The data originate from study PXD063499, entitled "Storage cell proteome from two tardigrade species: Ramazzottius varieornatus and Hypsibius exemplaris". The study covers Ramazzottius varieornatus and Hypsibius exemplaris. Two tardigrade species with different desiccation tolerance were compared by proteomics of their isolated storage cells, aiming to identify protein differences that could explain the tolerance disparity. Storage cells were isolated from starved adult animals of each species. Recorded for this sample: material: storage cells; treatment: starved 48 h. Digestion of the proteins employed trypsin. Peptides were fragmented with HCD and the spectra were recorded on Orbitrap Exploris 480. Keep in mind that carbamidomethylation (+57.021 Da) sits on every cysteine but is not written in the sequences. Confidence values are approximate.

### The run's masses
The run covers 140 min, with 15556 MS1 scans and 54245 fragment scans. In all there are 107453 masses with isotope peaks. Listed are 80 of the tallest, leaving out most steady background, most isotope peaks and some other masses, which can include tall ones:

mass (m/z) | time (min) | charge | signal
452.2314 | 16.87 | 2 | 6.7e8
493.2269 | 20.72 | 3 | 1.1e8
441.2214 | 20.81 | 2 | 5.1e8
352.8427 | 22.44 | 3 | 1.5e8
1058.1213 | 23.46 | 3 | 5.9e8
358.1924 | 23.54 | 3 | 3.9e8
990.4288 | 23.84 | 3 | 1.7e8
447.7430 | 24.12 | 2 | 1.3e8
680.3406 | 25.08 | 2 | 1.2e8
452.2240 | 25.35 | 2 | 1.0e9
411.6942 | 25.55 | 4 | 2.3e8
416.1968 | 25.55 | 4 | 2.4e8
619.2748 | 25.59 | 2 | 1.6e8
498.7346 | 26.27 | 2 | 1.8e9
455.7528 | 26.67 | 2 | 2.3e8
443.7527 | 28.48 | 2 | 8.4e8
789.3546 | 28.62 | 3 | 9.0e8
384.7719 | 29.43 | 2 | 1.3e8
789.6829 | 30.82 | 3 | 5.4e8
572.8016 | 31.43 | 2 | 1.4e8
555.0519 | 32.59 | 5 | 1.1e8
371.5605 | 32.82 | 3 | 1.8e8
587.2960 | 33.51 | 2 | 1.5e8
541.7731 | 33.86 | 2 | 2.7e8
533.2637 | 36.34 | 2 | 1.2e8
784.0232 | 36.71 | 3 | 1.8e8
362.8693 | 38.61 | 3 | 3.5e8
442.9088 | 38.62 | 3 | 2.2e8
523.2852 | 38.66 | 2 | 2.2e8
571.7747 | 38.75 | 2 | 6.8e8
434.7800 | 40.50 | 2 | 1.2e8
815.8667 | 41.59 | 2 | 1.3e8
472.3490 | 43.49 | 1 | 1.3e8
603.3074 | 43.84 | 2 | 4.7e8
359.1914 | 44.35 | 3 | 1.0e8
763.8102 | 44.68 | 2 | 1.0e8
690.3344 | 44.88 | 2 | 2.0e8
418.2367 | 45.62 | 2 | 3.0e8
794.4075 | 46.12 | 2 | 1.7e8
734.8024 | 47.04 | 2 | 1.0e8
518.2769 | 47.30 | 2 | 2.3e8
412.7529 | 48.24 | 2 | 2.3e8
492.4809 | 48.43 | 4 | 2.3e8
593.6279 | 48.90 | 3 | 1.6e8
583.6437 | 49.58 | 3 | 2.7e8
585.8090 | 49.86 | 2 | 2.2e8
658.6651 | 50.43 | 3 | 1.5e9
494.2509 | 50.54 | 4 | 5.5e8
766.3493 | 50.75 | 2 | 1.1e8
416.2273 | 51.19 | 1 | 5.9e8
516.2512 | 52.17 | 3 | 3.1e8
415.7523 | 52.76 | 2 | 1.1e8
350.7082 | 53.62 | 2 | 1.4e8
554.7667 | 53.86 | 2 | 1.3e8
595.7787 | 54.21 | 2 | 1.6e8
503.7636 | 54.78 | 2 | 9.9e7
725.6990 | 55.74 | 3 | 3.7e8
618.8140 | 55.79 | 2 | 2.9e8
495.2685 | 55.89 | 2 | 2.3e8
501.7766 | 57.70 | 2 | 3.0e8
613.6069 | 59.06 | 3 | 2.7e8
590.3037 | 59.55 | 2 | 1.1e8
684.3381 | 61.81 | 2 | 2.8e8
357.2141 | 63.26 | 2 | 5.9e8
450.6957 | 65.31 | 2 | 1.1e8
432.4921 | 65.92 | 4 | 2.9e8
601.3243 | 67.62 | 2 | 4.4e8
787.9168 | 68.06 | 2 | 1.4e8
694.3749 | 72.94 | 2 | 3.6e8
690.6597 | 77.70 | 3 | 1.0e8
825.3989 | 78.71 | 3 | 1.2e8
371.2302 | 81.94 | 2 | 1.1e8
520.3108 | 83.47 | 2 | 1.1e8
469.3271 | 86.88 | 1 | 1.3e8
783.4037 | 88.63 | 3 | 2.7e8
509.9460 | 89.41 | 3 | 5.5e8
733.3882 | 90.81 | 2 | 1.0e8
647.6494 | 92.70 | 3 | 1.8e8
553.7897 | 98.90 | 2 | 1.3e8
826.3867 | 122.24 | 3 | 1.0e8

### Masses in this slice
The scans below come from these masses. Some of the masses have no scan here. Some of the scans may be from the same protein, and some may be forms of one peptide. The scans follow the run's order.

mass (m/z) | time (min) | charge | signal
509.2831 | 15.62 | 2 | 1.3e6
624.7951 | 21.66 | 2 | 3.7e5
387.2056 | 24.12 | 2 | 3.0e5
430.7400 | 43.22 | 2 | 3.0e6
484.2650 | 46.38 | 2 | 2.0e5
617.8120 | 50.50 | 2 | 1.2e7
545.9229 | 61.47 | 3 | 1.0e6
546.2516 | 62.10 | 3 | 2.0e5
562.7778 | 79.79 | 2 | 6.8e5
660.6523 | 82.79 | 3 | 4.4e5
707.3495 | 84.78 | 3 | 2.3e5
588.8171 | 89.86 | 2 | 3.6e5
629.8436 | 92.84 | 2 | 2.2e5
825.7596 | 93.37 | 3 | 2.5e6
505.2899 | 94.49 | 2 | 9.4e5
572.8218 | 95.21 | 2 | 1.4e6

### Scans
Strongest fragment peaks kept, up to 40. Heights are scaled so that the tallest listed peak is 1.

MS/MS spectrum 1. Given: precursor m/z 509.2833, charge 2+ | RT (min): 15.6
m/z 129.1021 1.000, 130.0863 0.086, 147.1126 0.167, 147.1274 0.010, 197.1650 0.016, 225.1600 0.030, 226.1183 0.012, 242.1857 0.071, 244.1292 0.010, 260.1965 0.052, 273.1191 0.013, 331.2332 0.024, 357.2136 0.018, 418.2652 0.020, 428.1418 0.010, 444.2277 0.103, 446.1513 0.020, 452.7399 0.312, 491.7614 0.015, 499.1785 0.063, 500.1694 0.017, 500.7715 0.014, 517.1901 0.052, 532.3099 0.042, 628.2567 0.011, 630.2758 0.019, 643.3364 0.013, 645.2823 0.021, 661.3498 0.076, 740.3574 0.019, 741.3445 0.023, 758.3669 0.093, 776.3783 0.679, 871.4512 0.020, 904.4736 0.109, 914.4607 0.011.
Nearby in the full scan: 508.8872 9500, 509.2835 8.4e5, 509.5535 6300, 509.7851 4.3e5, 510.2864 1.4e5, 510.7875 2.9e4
Candidate peptides: {"LKDENSAIK": "99%"}
Source protein: Protein disulfide-isomerase (RvY_09797-1, A0A1D1VIF5)
Peak assignments: y1 at 147.1126, y2 at 260.1965, y3 at 331.2332, y4 at 418.2652, y5 at 532.3099, y6 at 661.3498, y7 at 776.3783, y8 at 904.4736, y8^2 at 452.7399, b2 at 242.1857, b3 at 357.2136, b7 at 758.3669, b8 at 871.4512, y1-18 at 129.1021, y1-17 at 130.0863, y6-18 at 643.3364, y8-17^2 at 444.2277, b2-17 at 225.1600, b7-18 at 740.3574, b7-17 at 741.3445, parent-17^2 at 500.7715, internal-KD at 244.1292, internal-NSA at 273.1191, internal-DENS at 446.1513

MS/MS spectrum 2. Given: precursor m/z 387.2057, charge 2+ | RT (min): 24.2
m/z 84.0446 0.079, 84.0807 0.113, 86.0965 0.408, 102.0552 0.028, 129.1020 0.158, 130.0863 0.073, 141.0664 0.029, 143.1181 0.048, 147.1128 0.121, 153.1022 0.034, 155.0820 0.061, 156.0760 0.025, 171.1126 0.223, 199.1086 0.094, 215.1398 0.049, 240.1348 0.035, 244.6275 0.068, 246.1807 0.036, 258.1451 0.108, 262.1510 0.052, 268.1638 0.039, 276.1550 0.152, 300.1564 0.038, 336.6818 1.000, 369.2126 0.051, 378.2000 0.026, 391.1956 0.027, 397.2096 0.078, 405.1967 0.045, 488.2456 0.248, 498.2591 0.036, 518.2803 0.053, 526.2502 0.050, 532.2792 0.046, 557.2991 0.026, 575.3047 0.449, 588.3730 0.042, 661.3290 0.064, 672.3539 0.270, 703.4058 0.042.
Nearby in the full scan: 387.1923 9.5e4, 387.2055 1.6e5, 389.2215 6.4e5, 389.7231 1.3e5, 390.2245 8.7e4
Candidate peptides: {"TPGLEEK": "99%"}
Source protein: Tryptophan 2,3-dioxygenase (RvY_10182-1, A0A1D1VE13)
Peak assignments: y1 at 147.1128, y2 at 276.1550, y3 at 405.1967, y4 at 518.2803, y5 at 575.3047, y6 at 672.3539, y6^2 at 336.6818, b2 at 199.1086, b4 at 369.2126, b5 at 498.2591, y1-18 at 129.1020, y1-17 at 130.0863, y2-18 at 258.1451, y5-18 at 557.2991, a2 at 171.1126, parent-18^2 at 378.2000, internal-PG at 155.0820, internal-PGL at 268.1638, internal-GLE at 300.1564, internal-PGLE at 397.2096, internal-PGLEE at 526.2502, E-18 immonium at 84.0446, K-17 immonium at 84.0807, L/I immonium at 86.0965, E immonium at 102.0552

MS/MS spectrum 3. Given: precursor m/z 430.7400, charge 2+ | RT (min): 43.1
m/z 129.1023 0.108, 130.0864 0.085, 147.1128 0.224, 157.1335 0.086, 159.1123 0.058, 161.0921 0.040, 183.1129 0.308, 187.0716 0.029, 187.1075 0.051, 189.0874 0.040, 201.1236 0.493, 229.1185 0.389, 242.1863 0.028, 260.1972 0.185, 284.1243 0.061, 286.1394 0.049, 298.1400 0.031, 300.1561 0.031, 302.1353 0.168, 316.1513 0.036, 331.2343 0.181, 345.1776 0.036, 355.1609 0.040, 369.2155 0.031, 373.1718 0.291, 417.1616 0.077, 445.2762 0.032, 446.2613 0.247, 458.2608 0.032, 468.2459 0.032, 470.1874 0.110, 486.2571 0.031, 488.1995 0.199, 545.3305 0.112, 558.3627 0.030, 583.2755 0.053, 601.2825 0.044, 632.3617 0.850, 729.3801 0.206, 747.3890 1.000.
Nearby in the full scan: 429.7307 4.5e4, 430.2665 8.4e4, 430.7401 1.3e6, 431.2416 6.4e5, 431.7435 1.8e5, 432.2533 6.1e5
Candidate peptides: {"LDSVDAIK": "99%"}
Source protein: Protein disulfide-isomerase (RvY_09797-1, A0A1D1VIF5)
Peak assignments: y1 at 147.1128, y2 at 260.1972, y3 at 331.2343, y4 at 446.2613, y5 at 545.3305, y6 at 632.3617, y7 at 747.3890, b2 at 229.1185, b3 at 316.1513, b6 at 601.2825, y1-18 at 129.1023, y1-17 at 130.0864, y2-18 at 242.1863, y7-18 at 729.3801, b3-18 at 298.1400, b6-18 at 583.2755, a2 at 201.1236, internal-SV-28 at 159.1123, internal-DA at 187.0716, internal-SV at 187.1075, internal-DSV-18 at 284.1243, internal-VDA at 286.1394, internal-DAI at 300.1561, internal-DSV at 302.1353, internal-SVDA at 373.1718, internal-DSVD at 417.1616

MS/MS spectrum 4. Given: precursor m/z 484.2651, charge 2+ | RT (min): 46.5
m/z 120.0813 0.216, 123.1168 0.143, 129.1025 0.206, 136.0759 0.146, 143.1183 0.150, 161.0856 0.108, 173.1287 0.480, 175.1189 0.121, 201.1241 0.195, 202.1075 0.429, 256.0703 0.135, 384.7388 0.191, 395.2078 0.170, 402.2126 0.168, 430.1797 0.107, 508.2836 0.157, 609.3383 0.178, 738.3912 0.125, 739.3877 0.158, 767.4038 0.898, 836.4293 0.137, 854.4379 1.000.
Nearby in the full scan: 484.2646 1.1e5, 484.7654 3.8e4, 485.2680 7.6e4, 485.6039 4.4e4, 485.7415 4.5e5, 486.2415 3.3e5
Candidate peptides: {"LSGTTLGYR": "98%"}
Source protein: Tryptophan 2,3-dioxygenase (RvY_10182-1, A0A1D1VE13)
Peak assignments: y1 at 175.1189, y3 at 395.2078, y4 at 508.2836, y5 at 609.3383, y7 at 767.4038, y8 at 854.4379, b2 at 201.1241, y8-18 at 836.4293, a2 at 173.1287, Y immonium at 136.0759

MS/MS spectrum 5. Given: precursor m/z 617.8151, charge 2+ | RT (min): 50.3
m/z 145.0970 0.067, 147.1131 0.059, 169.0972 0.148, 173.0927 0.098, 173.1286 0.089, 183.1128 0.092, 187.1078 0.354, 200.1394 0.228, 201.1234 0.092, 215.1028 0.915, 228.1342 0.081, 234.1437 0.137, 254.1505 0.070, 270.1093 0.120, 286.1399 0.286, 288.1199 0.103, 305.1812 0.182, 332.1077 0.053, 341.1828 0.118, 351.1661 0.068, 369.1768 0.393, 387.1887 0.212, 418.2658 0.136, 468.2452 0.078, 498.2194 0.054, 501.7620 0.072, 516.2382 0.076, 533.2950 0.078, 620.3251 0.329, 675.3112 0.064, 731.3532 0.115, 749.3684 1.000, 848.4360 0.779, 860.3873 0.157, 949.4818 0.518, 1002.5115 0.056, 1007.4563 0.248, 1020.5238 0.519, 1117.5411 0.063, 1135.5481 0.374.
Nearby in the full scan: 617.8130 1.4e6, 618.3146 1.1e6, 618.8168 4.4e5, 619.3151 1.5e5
Candidate peptides: {"VDATVESDLASK": "99%"}
Source protein: Protein disulfide-isomerase (RvY_09797-1, A0A1D1VIF5)
Peak assignments: y1 at 147.1131, y2 at 234.1437, y3 at 305.1812, y4 at 418.2658, y5 at 533.2950, y6 at 620.3251, y7 at 749.3684, y8 at 848.4360, y9 at 949.4818, y10 at 1020.5238, y11 at 1135.5481, b2 at 215.1028, b3 at 286.1399, b4 at 387.1887, y7-18 at 731.3532, y10-18 at 1002.5115, y10-18^2 at 501.7620, y11-18 at 1117.5411, b4-18 at 369.1768, b5-18 at 468.2452, a2 at 187.1078, internal-AT-28 at 145.0970, internal-AT at 173.0927, internal-TV-28 at 173.1286, internal-TV-18 at 183.1128, internal-TV at 201.1234, internal-DAT-18 at 270.1093, internal-DAT at 288.1199, internal-ESD at 332.1077

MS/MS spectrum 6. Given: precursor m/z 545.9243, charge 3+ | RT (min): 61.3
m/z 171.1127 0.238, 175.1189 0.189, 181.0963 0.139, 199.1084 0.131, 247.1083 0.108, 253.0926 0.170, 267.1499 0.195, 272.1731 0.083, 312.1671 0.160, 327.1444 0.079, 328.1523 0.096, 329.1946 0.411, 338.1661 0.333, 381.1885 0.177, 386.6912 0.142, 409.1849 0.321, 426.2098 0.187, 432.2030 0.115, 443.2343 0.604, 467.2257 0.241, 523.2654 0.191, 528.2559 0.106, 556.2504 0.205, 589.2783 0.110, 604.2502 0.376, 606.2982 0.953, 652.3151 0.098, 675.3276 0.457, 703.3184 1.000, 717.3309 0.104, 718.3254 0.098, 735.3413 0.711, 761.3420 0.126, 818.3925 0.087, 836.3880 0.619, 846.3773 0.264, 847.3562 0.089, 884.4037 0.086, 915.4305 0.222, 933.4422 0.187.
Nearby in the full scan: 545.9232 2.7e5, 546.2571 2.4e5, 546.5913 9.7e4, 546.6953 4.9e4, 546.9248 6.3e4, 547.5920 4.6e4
Candidate peptides: {"FFHDGVPTEYNGPR": "99%"}
Source protein: Protein disulfide-isomerase (RvY_09797-1, A0A1D1VIF5)
Peak assignments: y1 at 175.1189, y2 at 272.1731, y3 at 329.1946, y4 at 443.2343, y5 at 606.2982, y6 at 735.3413, y7 at 836.3880, y8 at 933.4422, y8^2 at 467.2257, b3 at 432.2030, b5 at 604.2502, b6 at 703.3184, y3-17 at 312.1671, y4-17 at 426.2098, y5-17 at 589.2783, y6-18 at 717.3309, y8-18 at 915.4305, a2 at 267.1499, a6 at 675.3276, internal-PT-28 at 171.1127, internal-PT-18 at 181.0963, internal-PT at 199.1084, internal-HD at 253.0926, internal-PTE at 328.1523, internal-HDGV at 409.1849

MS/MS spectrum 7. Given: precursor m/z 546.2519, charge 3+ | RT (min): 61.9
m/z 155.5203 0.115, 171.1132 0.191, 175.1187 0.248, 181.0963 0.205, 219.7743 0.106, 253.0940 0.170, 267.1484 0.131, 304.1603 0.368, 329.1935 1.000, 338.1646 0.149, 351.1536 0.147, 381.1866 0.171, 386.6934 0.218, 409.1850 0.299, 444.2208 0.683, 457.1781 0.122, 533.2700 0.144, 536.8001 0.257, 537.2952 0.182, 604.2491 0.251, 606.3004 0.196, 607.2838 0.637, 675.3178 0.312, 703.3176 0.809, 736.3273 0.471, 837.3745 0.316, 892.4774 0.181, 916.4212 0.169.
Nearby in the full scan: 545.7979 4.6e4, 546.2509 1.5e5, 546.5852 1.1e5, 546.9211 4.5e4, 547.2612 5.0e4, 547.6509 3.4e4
Against scan 6, this peptide measures about 0.98 Da heavier. The peaks in common include that scan's b5, b6, y1 and y3. Shifted by that mass: scan 6's y4 to 444.2208, y5 to 607.2838, y6 to 736.3273, y7 to 837.3745.
Candidate peptides: {"FFHDGVPTEYN(+0.98)GPR": "99%"}
Source protein: Protein disulfide-isomerase (RvY_09797-1, A0A1D1VIF5)
Peak assignments: y1 at 175.1187, y3 at 329.1935, y4 at 444.2208, y5 at 607.2838, y6 at 736.3273, y7 at 837.3745, b5 at 604.2491, b6 at 703.3176, y8-18 at 916.4212, a2 at 267.1484, internal-HD at 253.0940, internal-HDGV at 409.1850

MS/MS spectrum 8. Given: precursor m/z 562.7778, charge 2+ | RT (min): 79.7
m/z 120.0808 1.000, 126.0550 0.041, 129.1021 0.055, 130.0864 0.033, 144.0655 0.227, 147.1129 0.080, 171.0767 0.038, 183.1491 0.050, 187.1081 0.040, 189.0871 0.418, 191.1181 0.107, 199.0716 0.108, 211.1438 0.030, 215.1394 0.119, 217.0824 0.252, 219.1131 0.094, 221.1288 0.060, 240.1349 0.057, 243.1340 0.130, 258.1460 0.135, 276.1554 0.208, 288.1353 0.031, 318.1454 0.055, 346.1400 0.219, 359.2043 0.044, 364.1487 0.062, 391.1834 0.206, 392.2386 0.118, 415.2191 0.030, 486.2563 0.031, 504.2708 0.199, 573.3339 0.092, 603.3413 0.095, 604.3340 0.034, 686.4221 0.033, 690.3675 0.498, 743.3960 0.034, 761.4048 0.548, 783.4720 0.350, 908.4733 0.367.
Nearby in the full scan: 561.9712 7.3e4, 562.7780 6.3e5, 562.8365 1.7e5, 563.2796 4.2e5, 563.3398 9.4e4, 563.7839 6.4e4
Candidate peptides: {"DTFASVLDEK": "99%"}
Source protein: Tryptophan 2,3-dioxygenase (RvY_10182-1, A0A1D1VE13)
Peak assignments: y1 at 147.1129, y2 at 276.1554, y3 at 391.1834, y4 at 504.2708, y5 at 603.3413, y6 at 690.3675, y7 at 761.4048, y8 at 908.4733, b2 at 217.0824, b3 at 364.1487, y1-18 at 129.1021, y1-17 at 130.0864, y2-18 at 258.1460, y4-18 at 486.2563, y7-18 at 743.3960, b2-18 at 199.0716, b3-18 at 346.1400, a2 at 189.0871, internal-SV at 187.1081, internal-FA-28 at 191.1181, internal-FA at 219.1131, internal-SVLD at 415.2191, F immonium at 120.0808
Further peaks fit a co-eluting peptide: EIVPLTIPSR [z=2] - b2 at 243.1340, y3 at 359.2043, y5 at 573.3339, y6 at 686.4221, y7 at 783.4720

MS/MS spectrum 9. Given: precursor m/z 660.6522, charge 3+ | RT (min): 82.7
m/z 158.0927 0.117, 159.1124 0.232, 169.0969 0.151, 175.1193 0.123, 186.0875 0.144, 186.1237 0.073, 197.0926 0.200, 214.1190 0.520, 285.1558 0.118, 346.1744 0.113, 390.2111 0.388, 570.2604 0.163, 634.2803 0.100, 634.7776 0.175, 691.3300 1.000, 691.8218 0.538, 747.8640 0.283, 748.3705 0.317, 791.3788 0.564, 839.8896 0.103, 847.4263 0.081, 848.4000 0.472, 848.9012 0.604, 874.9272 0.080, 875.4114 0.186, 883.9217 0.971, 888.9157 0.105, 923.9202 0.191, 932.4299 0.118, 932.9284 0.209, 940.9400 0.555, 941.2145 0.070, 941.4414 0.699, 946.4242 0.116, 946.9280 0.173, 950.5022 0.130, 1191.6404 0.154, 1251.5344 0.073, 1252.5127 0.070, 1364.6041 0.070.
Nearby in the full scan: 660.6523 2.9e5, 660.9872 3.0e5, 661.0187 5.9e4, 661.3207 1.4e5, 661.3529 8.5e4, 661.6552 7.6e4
Candidate peptides: {"VNANSIIESFRDEDSQR": "99%"}
Source protein: Tryptophan 2,3-dioxygenase (RvY_10182-1, A0A1D1VE13)
Peak assignments: y1 at 175.1193, y3 at 390.2111, y5 at 634.2803, y9^2 at 570.2604, y10^2 at 634.7776, y11^2 at 691.3300, y12^2 at 747.8640, y13^2 at 791.3788, y14^2 at 848.4000, y15^2 at 883.9217, y16^2 at 940.9400, b2 at 214.1190, b3 at 285.1558, y1-17 at 158.0927, y10-17 at 1251.5344, y11-17 at 1364.6041, y14-17^2 at 839.8896, y15-17^2 at 875.4114, y16-17^2 at 932.4299, b2-17 at 197.0926, a2 at 186.1237, internal-NA at 186.0875, y12^2 iso1 at 748.3705, y14^2 iso1 at 848.9012, y16-17^2 iso1 at 932.9284, y16^2 iso1 at 941.4414

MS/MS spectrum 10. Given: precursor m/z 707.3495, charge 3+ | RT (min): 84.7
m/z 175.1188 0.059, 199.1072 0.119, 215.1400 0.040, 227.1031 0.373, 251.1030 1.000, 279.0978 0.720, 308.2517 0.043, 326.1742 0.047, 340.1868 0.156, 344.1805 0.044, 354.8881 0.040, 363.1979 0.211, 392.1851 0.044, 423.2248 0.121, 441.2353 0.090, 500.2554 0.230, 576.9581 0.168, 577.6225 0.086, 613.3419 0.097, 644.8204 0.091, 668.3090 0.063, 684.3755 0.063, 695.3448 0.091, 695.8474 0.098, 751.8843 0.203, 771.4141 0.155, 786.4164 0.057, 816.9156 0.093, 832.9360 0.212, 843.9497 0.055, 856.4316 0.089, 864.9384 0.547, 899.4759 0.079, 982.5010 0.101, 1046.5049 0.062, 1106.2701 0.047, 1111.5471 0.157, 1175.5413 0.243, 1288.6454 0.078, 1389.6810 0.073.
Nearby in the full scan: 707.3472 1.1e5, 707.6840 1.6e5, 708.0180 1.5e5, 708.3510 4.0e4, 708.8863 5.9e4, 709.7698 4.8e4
Candidate peptides: {"DYIPELTIEM(+15.99)QSALHSTR": "99%"}
Source protein: Tryptophan 2,3-dioxygenase (RvY_10182-1, A0A1D1VE13)
Peak assignments: y1 at 175.1188, y3 at 363.1979, y4 at 500.2554, y5 at 613.3419, y6 at 684.3755, y7 at 771.4141, y8 at 899.4759, y9 at 1046.5049, y10 at 1175.5413, y11 at 1288.6454, y11^2 at 644.8204, y12 at 1389.6810, y12^2 at 695.3448, y13^2 at 751.8843, y15^2 at 864.9384, y15^3 at 576.9581, b2 at 279.0978, b3 at 392.1851, y8-18^2 at 441.2353, y9-64 at 982.5010, y10-64 at 1111.5471, y15-64^2 at 832.9360, y15-17^2 at 856.4316, a2 at 251.1030, internal-PE-28 at 199.1072, internal-LT at 215.1400, internal-PE at 227.1031, internal-ELT-18 at 326.1742, internal-IPE at 340.1868, internal-ELT at 344.1805, y12^2 iso1 at 695.8474

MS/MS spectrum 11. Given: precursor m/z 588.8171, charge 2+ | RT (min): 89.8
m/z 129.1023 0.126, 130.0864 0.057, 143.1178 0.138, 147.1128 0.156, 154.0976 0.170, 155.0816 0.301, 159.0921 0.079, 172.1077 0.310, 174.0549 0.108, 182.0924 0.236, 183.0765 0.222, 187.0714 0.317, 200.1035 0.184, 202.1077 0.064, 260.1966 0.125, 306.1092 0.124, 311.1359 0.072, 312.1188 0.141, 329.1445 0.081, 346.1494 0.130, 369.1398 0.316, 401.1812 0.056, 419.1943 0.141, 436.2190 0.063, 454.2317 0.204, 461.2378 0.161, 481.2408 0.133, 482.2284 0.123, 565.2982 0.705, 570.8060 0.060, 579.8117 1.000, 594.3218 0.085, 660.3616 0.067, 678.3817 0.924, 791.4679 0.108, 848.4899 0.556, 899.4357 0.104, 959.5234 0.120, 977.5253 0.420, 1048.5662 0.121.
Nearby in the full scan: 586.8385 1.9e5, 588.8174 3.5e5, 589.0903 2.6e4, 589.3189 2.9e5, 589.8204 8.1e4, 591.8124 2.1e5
Candidate peptides: {"QAEGIISW(+31.99)LK": "90%"}
Source protein: Protein disulfide-isomerase (RvY_09797-1, A0A1D1VIF5)
Peak assignments: y1 at 147.1128, y2 at 260.1966, y4 at 565.2982, y5 at 678.3817, y6 at 791.4679, y7 at 848.4899, y8 at 977.5253, y9 at 1048.5662, b2 at 200.1035, b3 at 329.1445, y1-18 at 129.1023, y1-17 at 130.0864, y3-17 at 461.2378, y8-18 at 959.5234, b2-18 at 182.0924, b2-17 at 183.0765, b3-18 at 311.1359, b3-17 at 312.1188, b4-17 at 369.1398, b5-18 at 481.2408, b5-17 at 482.2284, b6-18 at 594.3218, b8-18 at 899.4357, a2 at 172.1077, parent-18^2 at 579.8117, internal-EG at 187.0714, internal-SW(+31.99) at 306.1092, internal-ISW(+31.99)-18 at 401.1812, internal-ISW(+31.99) at 419.1943, W immonium at 159.0921

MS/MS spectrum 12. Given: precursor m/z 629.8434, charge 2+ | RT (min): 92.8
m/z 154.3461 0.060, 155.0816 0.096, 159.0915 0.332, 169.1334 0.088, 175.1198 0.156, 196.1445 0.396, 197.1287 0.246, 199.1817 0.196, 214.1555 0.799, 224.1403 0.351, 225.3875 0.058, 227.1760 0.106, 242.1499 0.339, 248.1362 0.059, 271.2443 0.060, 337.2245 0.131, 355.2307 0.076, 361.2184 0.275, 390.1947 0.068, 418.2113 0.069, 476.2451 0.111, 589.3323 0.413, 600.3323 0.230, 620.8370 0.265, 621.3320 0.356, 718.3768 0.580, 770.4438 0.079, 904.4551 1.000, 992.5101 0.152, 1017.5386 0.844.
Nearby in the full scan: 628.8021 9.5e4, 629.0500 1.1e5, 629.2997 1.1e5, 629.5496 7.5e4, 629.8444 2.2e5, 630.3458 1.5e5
Candidate peptides: {"QIIWELDSVR": "98%"}
Source protein: Tryptophan 2,3-dioxygenase (RvY_10182-1, A0A1D1VE13)
Peak assignments: y1 at 175.1198, y3 at 361.2184, y4 at 476.2451, y5 at 589.3323, y6 at 718.3768, y7 at 904.4551, y8 at 1017.5386, b2 at 242.1499, b3 at 355.2307, b2-18 at 224.1403, b3-18 at 337.2245, a2 at 214.1555, parent-18^2 at 620.8370, parent-17^2 at 621.3320, internal-II-28 at 199.1817, internal-II at 227.1760, W immonium at 159.0915

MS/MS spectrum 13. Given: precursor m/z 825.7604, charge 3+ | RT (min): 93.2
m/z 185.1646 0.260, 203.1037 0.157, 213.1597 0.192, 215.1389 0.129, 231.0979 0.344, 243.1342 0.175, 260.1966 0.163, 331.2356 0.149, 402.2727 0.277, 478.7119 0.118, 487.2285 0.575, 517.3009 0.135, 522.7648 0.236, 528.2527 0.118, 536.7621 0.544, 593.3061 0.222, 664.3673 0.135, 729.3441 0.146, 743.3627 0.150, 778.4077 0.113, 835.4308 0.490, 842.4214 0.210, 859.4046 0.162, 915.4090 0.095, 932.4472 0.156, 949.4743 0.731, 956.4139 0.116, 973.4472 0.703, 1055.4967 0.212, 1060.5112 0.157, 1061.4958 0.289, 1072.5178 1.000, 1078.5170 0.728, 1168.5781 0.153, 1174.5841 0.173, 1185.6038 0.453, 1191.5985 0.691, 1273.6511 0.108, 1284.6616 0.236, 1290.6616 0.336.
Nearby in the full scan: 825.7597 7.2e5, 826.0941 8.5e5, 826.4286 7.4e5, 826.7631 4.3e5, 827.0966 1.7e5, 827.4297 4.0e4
Candidate peptides: {"TEIKEEENVLVLENGNFDAALK": "99%"}
Source protein: Protein disulfide-isomerase (RvY_09797-1, A0A1D1VIF5)
Peak assignments: y2 at 260.1966, y3 at 331.2356, y4 at 402.2727, y5 at 517.3009, y6 at 664.3673, y7 at 778.4077, y8 at 835.4308, y9 at 949.4743, y10 at 1078.5170, y11 at 1191.5985, y12 at 1290.6616, b2 at 231.0979, b7 at 859.4046, b8 at 973.4472, b8^2 at 487.2285, b9 at 1072.5178, b9^2 at 536.7621, b10 at 1185.6038, b10^2 at 593.3061, b11 at 1284.6616, y9-17 at 932.4472, y10-18 at 1060.5112, y10-17 at 1061.4958, y11-17 at 1174.5841, y12-17 at 1273.6511, b8-17 at 956.4139, b8-17^2 at 478.7119, b9-17 at 1055.4967, b9-17^2 at 528.2527, b10-17 at 1168.5781, a2 at 203.1037, internal-VL-28 at 185.1646, internal-VL at 213.1597, internal-EI-28 at 215.1389, internal-EI at 243.1342

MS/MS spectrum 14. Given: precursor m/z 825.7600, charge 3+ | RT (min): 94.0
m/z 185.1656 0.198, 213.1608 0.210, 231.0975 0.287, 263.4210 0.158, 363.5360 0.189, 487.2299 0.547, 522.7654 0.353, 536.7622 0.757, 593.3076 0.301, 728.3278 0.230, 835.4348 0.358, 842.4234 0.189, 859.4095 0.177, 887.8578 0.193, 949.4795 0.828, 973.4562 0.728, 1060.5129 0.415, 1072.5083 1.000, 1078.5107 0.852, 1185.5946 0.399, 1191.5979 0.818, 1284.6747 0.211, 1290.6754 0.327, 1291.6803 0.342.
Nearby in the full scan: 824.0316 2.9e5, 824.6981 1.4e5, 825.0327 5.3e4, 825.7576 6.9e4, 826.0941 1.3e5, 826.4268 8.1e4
Same precursor as scan 13. The peaks in common include scan 13's b10, b10^2, b11, y8, y9, y10, y11 and y12.
Candidate peptides: {"TEIKEEENVLVLENGNFDAALK": "90%"}
Source protein: Protein disulfide-isomerase (RvY_09797-1, A0A1D1VIF5)
Peak assignments: y8 at 835.4348, y9 at 949.4795, y10 at 1078.5107, y11 at 1191.5979, y12 at 1290.6754, b2 at 231.0975, b7 at 859.4095, b8 at 973.4562, b8^2 at 487.2299, b9 at 1072.5083, b9^2 at 536.7622, b10 at 1185.5946, b10^2 at 593.3076, b11 at 1284.6747, y10-18 at 1060.5129, internal-VL-28 at 185.1656, internal-VL at 213.1608, y12 iso1 at 1291.6803

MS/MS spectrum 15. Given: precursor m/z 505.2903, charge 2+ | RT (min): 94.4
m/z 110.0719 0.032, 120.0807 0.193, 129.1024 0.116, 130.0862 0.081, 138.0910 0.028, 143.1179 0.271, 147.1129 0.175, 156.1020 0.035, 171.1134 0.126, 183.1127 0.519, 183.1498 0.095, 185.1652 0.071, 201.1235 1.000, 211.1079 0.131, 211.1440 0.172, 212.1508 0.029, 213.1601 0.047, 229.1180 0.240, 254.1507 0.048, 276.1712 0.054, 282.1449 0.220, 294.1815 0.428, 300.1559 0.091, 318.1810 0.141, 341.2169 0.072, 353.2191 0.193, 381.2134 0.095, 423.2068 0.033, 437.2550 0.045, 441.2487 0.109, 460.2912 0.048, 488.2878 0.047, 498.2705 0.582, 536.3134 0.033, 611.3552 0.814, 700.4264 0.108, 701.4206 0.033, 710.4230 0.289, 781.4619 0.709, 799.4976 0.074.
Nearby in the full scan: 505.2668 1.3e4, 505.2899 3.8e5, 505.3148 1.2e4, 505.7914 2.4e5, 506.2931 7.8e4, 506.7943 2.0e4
Candidate peptides: {"EVAVIGFFK": "99%"}
Source protein: Protein disulfide-isomerase (RvY_09797-1, A0A1D1VIF5)
Peak assignments: y1 at 147.1129, y2 at 294.1815, y3 at 441.2487, y4 at 498.2705, y5 at 611.3552, y6 at 710.4230, y7 at 781.4619, b2 at 229.1180, b3 at 300.1559, y1-18 at 129.1024, y1-17 at 130.0862, y2-18 at 276.1712, b2-18 at 211.1079, b3-18 at 282.1449, b4-18 at 381.2134, a2 at 201.1235, internal-VA-28 at 143.1179, internal-VA at 171.1134, internal-VI-28 at 185.1652, internal-VI at 213.1601, internal-IGF at 318.1810, internal-AVIG at 341.2169, F immonium at 120.0807

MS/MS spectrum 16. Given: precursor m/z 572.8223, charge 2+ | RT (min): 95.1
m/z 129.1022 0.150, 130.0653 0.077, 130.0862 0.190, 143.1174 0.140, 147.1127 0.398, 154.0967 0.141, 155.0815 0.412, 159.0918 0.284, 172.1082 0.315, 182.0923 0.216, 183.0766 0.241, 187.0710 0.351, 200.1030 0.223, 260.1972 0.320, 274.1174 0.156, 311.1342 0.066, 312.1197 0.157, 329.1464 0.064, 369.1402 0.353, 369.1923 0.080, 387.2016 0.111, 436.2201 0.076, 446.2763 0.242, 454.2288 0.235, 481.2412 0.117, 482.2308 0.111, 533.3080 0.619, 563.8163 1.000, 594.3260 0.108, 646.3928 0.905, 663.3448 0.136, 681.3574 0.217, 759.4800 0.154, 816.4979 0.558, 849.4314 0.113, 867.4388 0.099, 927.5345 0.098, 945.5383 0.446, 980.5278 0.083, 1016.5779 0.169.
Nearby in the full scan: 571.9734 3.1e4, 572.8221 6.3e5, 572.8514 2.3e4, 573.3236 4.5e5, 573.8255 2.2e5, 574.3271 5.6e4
Against scan 11, this peptide measures about 31.99 Da lighter. Shared peaks include scan 11's b2, b3, y1 and y2. Moved by the same mass: scan 11's y4 to 533.3080, y5 to 646.3928, y6 to 759.4800, y7 to 816.4979, y8 to 945.5383.
Candidate peptides: {"QAEGIISWLK": "99%"}
Source protein: Protein disulfide-isomerase (RvY_09797-1, A0A1D1VIF5)
Peak assignments: y1 at 147.1127, y2 at 260.1972, y3 at 446.2763, y4 at 533.3080, y5 at 646.3928, y6 at 759.4800, y7 at 816.4979, y8 at 945.5383, y9 at 1016.5779, b2 at 200.1030, b3 at 329.1464, y1-18 at 129.1022, y1-17 at 130.0862, y8-18 at 927.5345, b2-18 at 182.0923, b2-17 at 183.0766, b3-18 at 311.1342, b3-17 at 312.1197, b4-17 at 369.1402, b5-18 at 481.2412, b6-18 at 594.3260, b7-18 at 681.3574, b8-18 at 867.4388, b9-18 at 980.5278, a2 at 172.1082, parent-18^2 at 563.8163, internal-EG at 187.0710, internal-SW at 274.1174, internal-ISW-18 at 369.1923, internal-ISW at 387.2016, W immonium at 159.0918

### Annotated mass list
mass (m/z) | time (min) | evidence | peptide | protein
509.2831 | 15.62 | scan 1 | LKDENSAIK | Protein disulfide-isomerase (A0A1D1VIF5)
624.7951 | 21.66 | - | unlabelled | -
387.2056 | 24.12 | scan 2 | TPGLEEK | Tryptophan 2,3-dioxygenase (A0A1D1VE13)
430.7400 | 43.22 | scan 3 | LDSVDAIK | Protein disulfide-isomerase (A0A1D1VIF5)
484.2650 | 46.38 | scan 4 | LSGTTLGYR | Tryptophan 2,3-dioxygenase (A0A1D1VE13)
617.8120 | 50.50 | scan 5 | VDATVESDLASK | Protein disulfide-isomerase (A0A1D1VIF5)
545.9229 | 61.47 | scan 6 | FFHDGVPTEYNGPR | Protein disulfide-isomerase (A0A1D1VIF5)
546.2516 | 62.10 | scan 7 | FFHDGVPTEYN(+0.98)GPR | Protein disulfide-isomerase (A0A1D1VIF5)
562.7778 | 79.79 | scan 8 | DTFASVLDEK | Tryptophan 2,3-dioxygenase (A0A1D1VE13)
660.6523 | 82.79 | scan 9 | VNANSIIESFRDEDSQR | Tryptophan 2,3-dioxygenase (A0A1D1VE13)
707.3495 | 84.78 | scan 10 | DYIPELTIEM(+15.99)QSALHSTR | Tryptophan 2,3-dioxygenase (A0A1D1VE13)
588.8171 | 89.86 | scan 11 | QAEGIISW(+31.99)LK | Protein disulfide-isomerase (A0A1D1VIF5)
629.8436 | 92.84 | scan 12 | QIIWELDSVR | Tryptophan 2,3-dioxygenase (A0A1D1VE13)
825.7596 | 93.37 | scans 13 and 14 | TEIKEEENVLVLENGNFDAALK | Protein disulfide-isomerase (A0A1D1VIF5)
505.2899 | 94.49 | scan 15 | EVAVIGFFK | Protein disulfide-isomerase (A0A1D1VIF5)
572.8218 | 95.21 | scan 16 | QAEGIISWLK | Protein disulfide-isomerase (A0A1D1VIF5)

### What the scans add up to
- Scans 1, 3, 5, 6, 7, 11, 13, 14, 15 and 16: 7 peptides of Protein disulfide-isomerase (RvY_09797-1, A0A1D1VIF5). These scans cover residues 19-40, 71-79, 83-94, 105-128, 138-145 and 152-160 of its 507 residues.
- Scans 2, 4, 8, 9, 10 and 12: 6 peptides of Tryptophan 2,3-dioxygenase (RvY_10182-1, A0A1D1VE13). These scans cover residues 86-95, 173-189, 211-217, 261-270 and 375-401 of its 415 residues.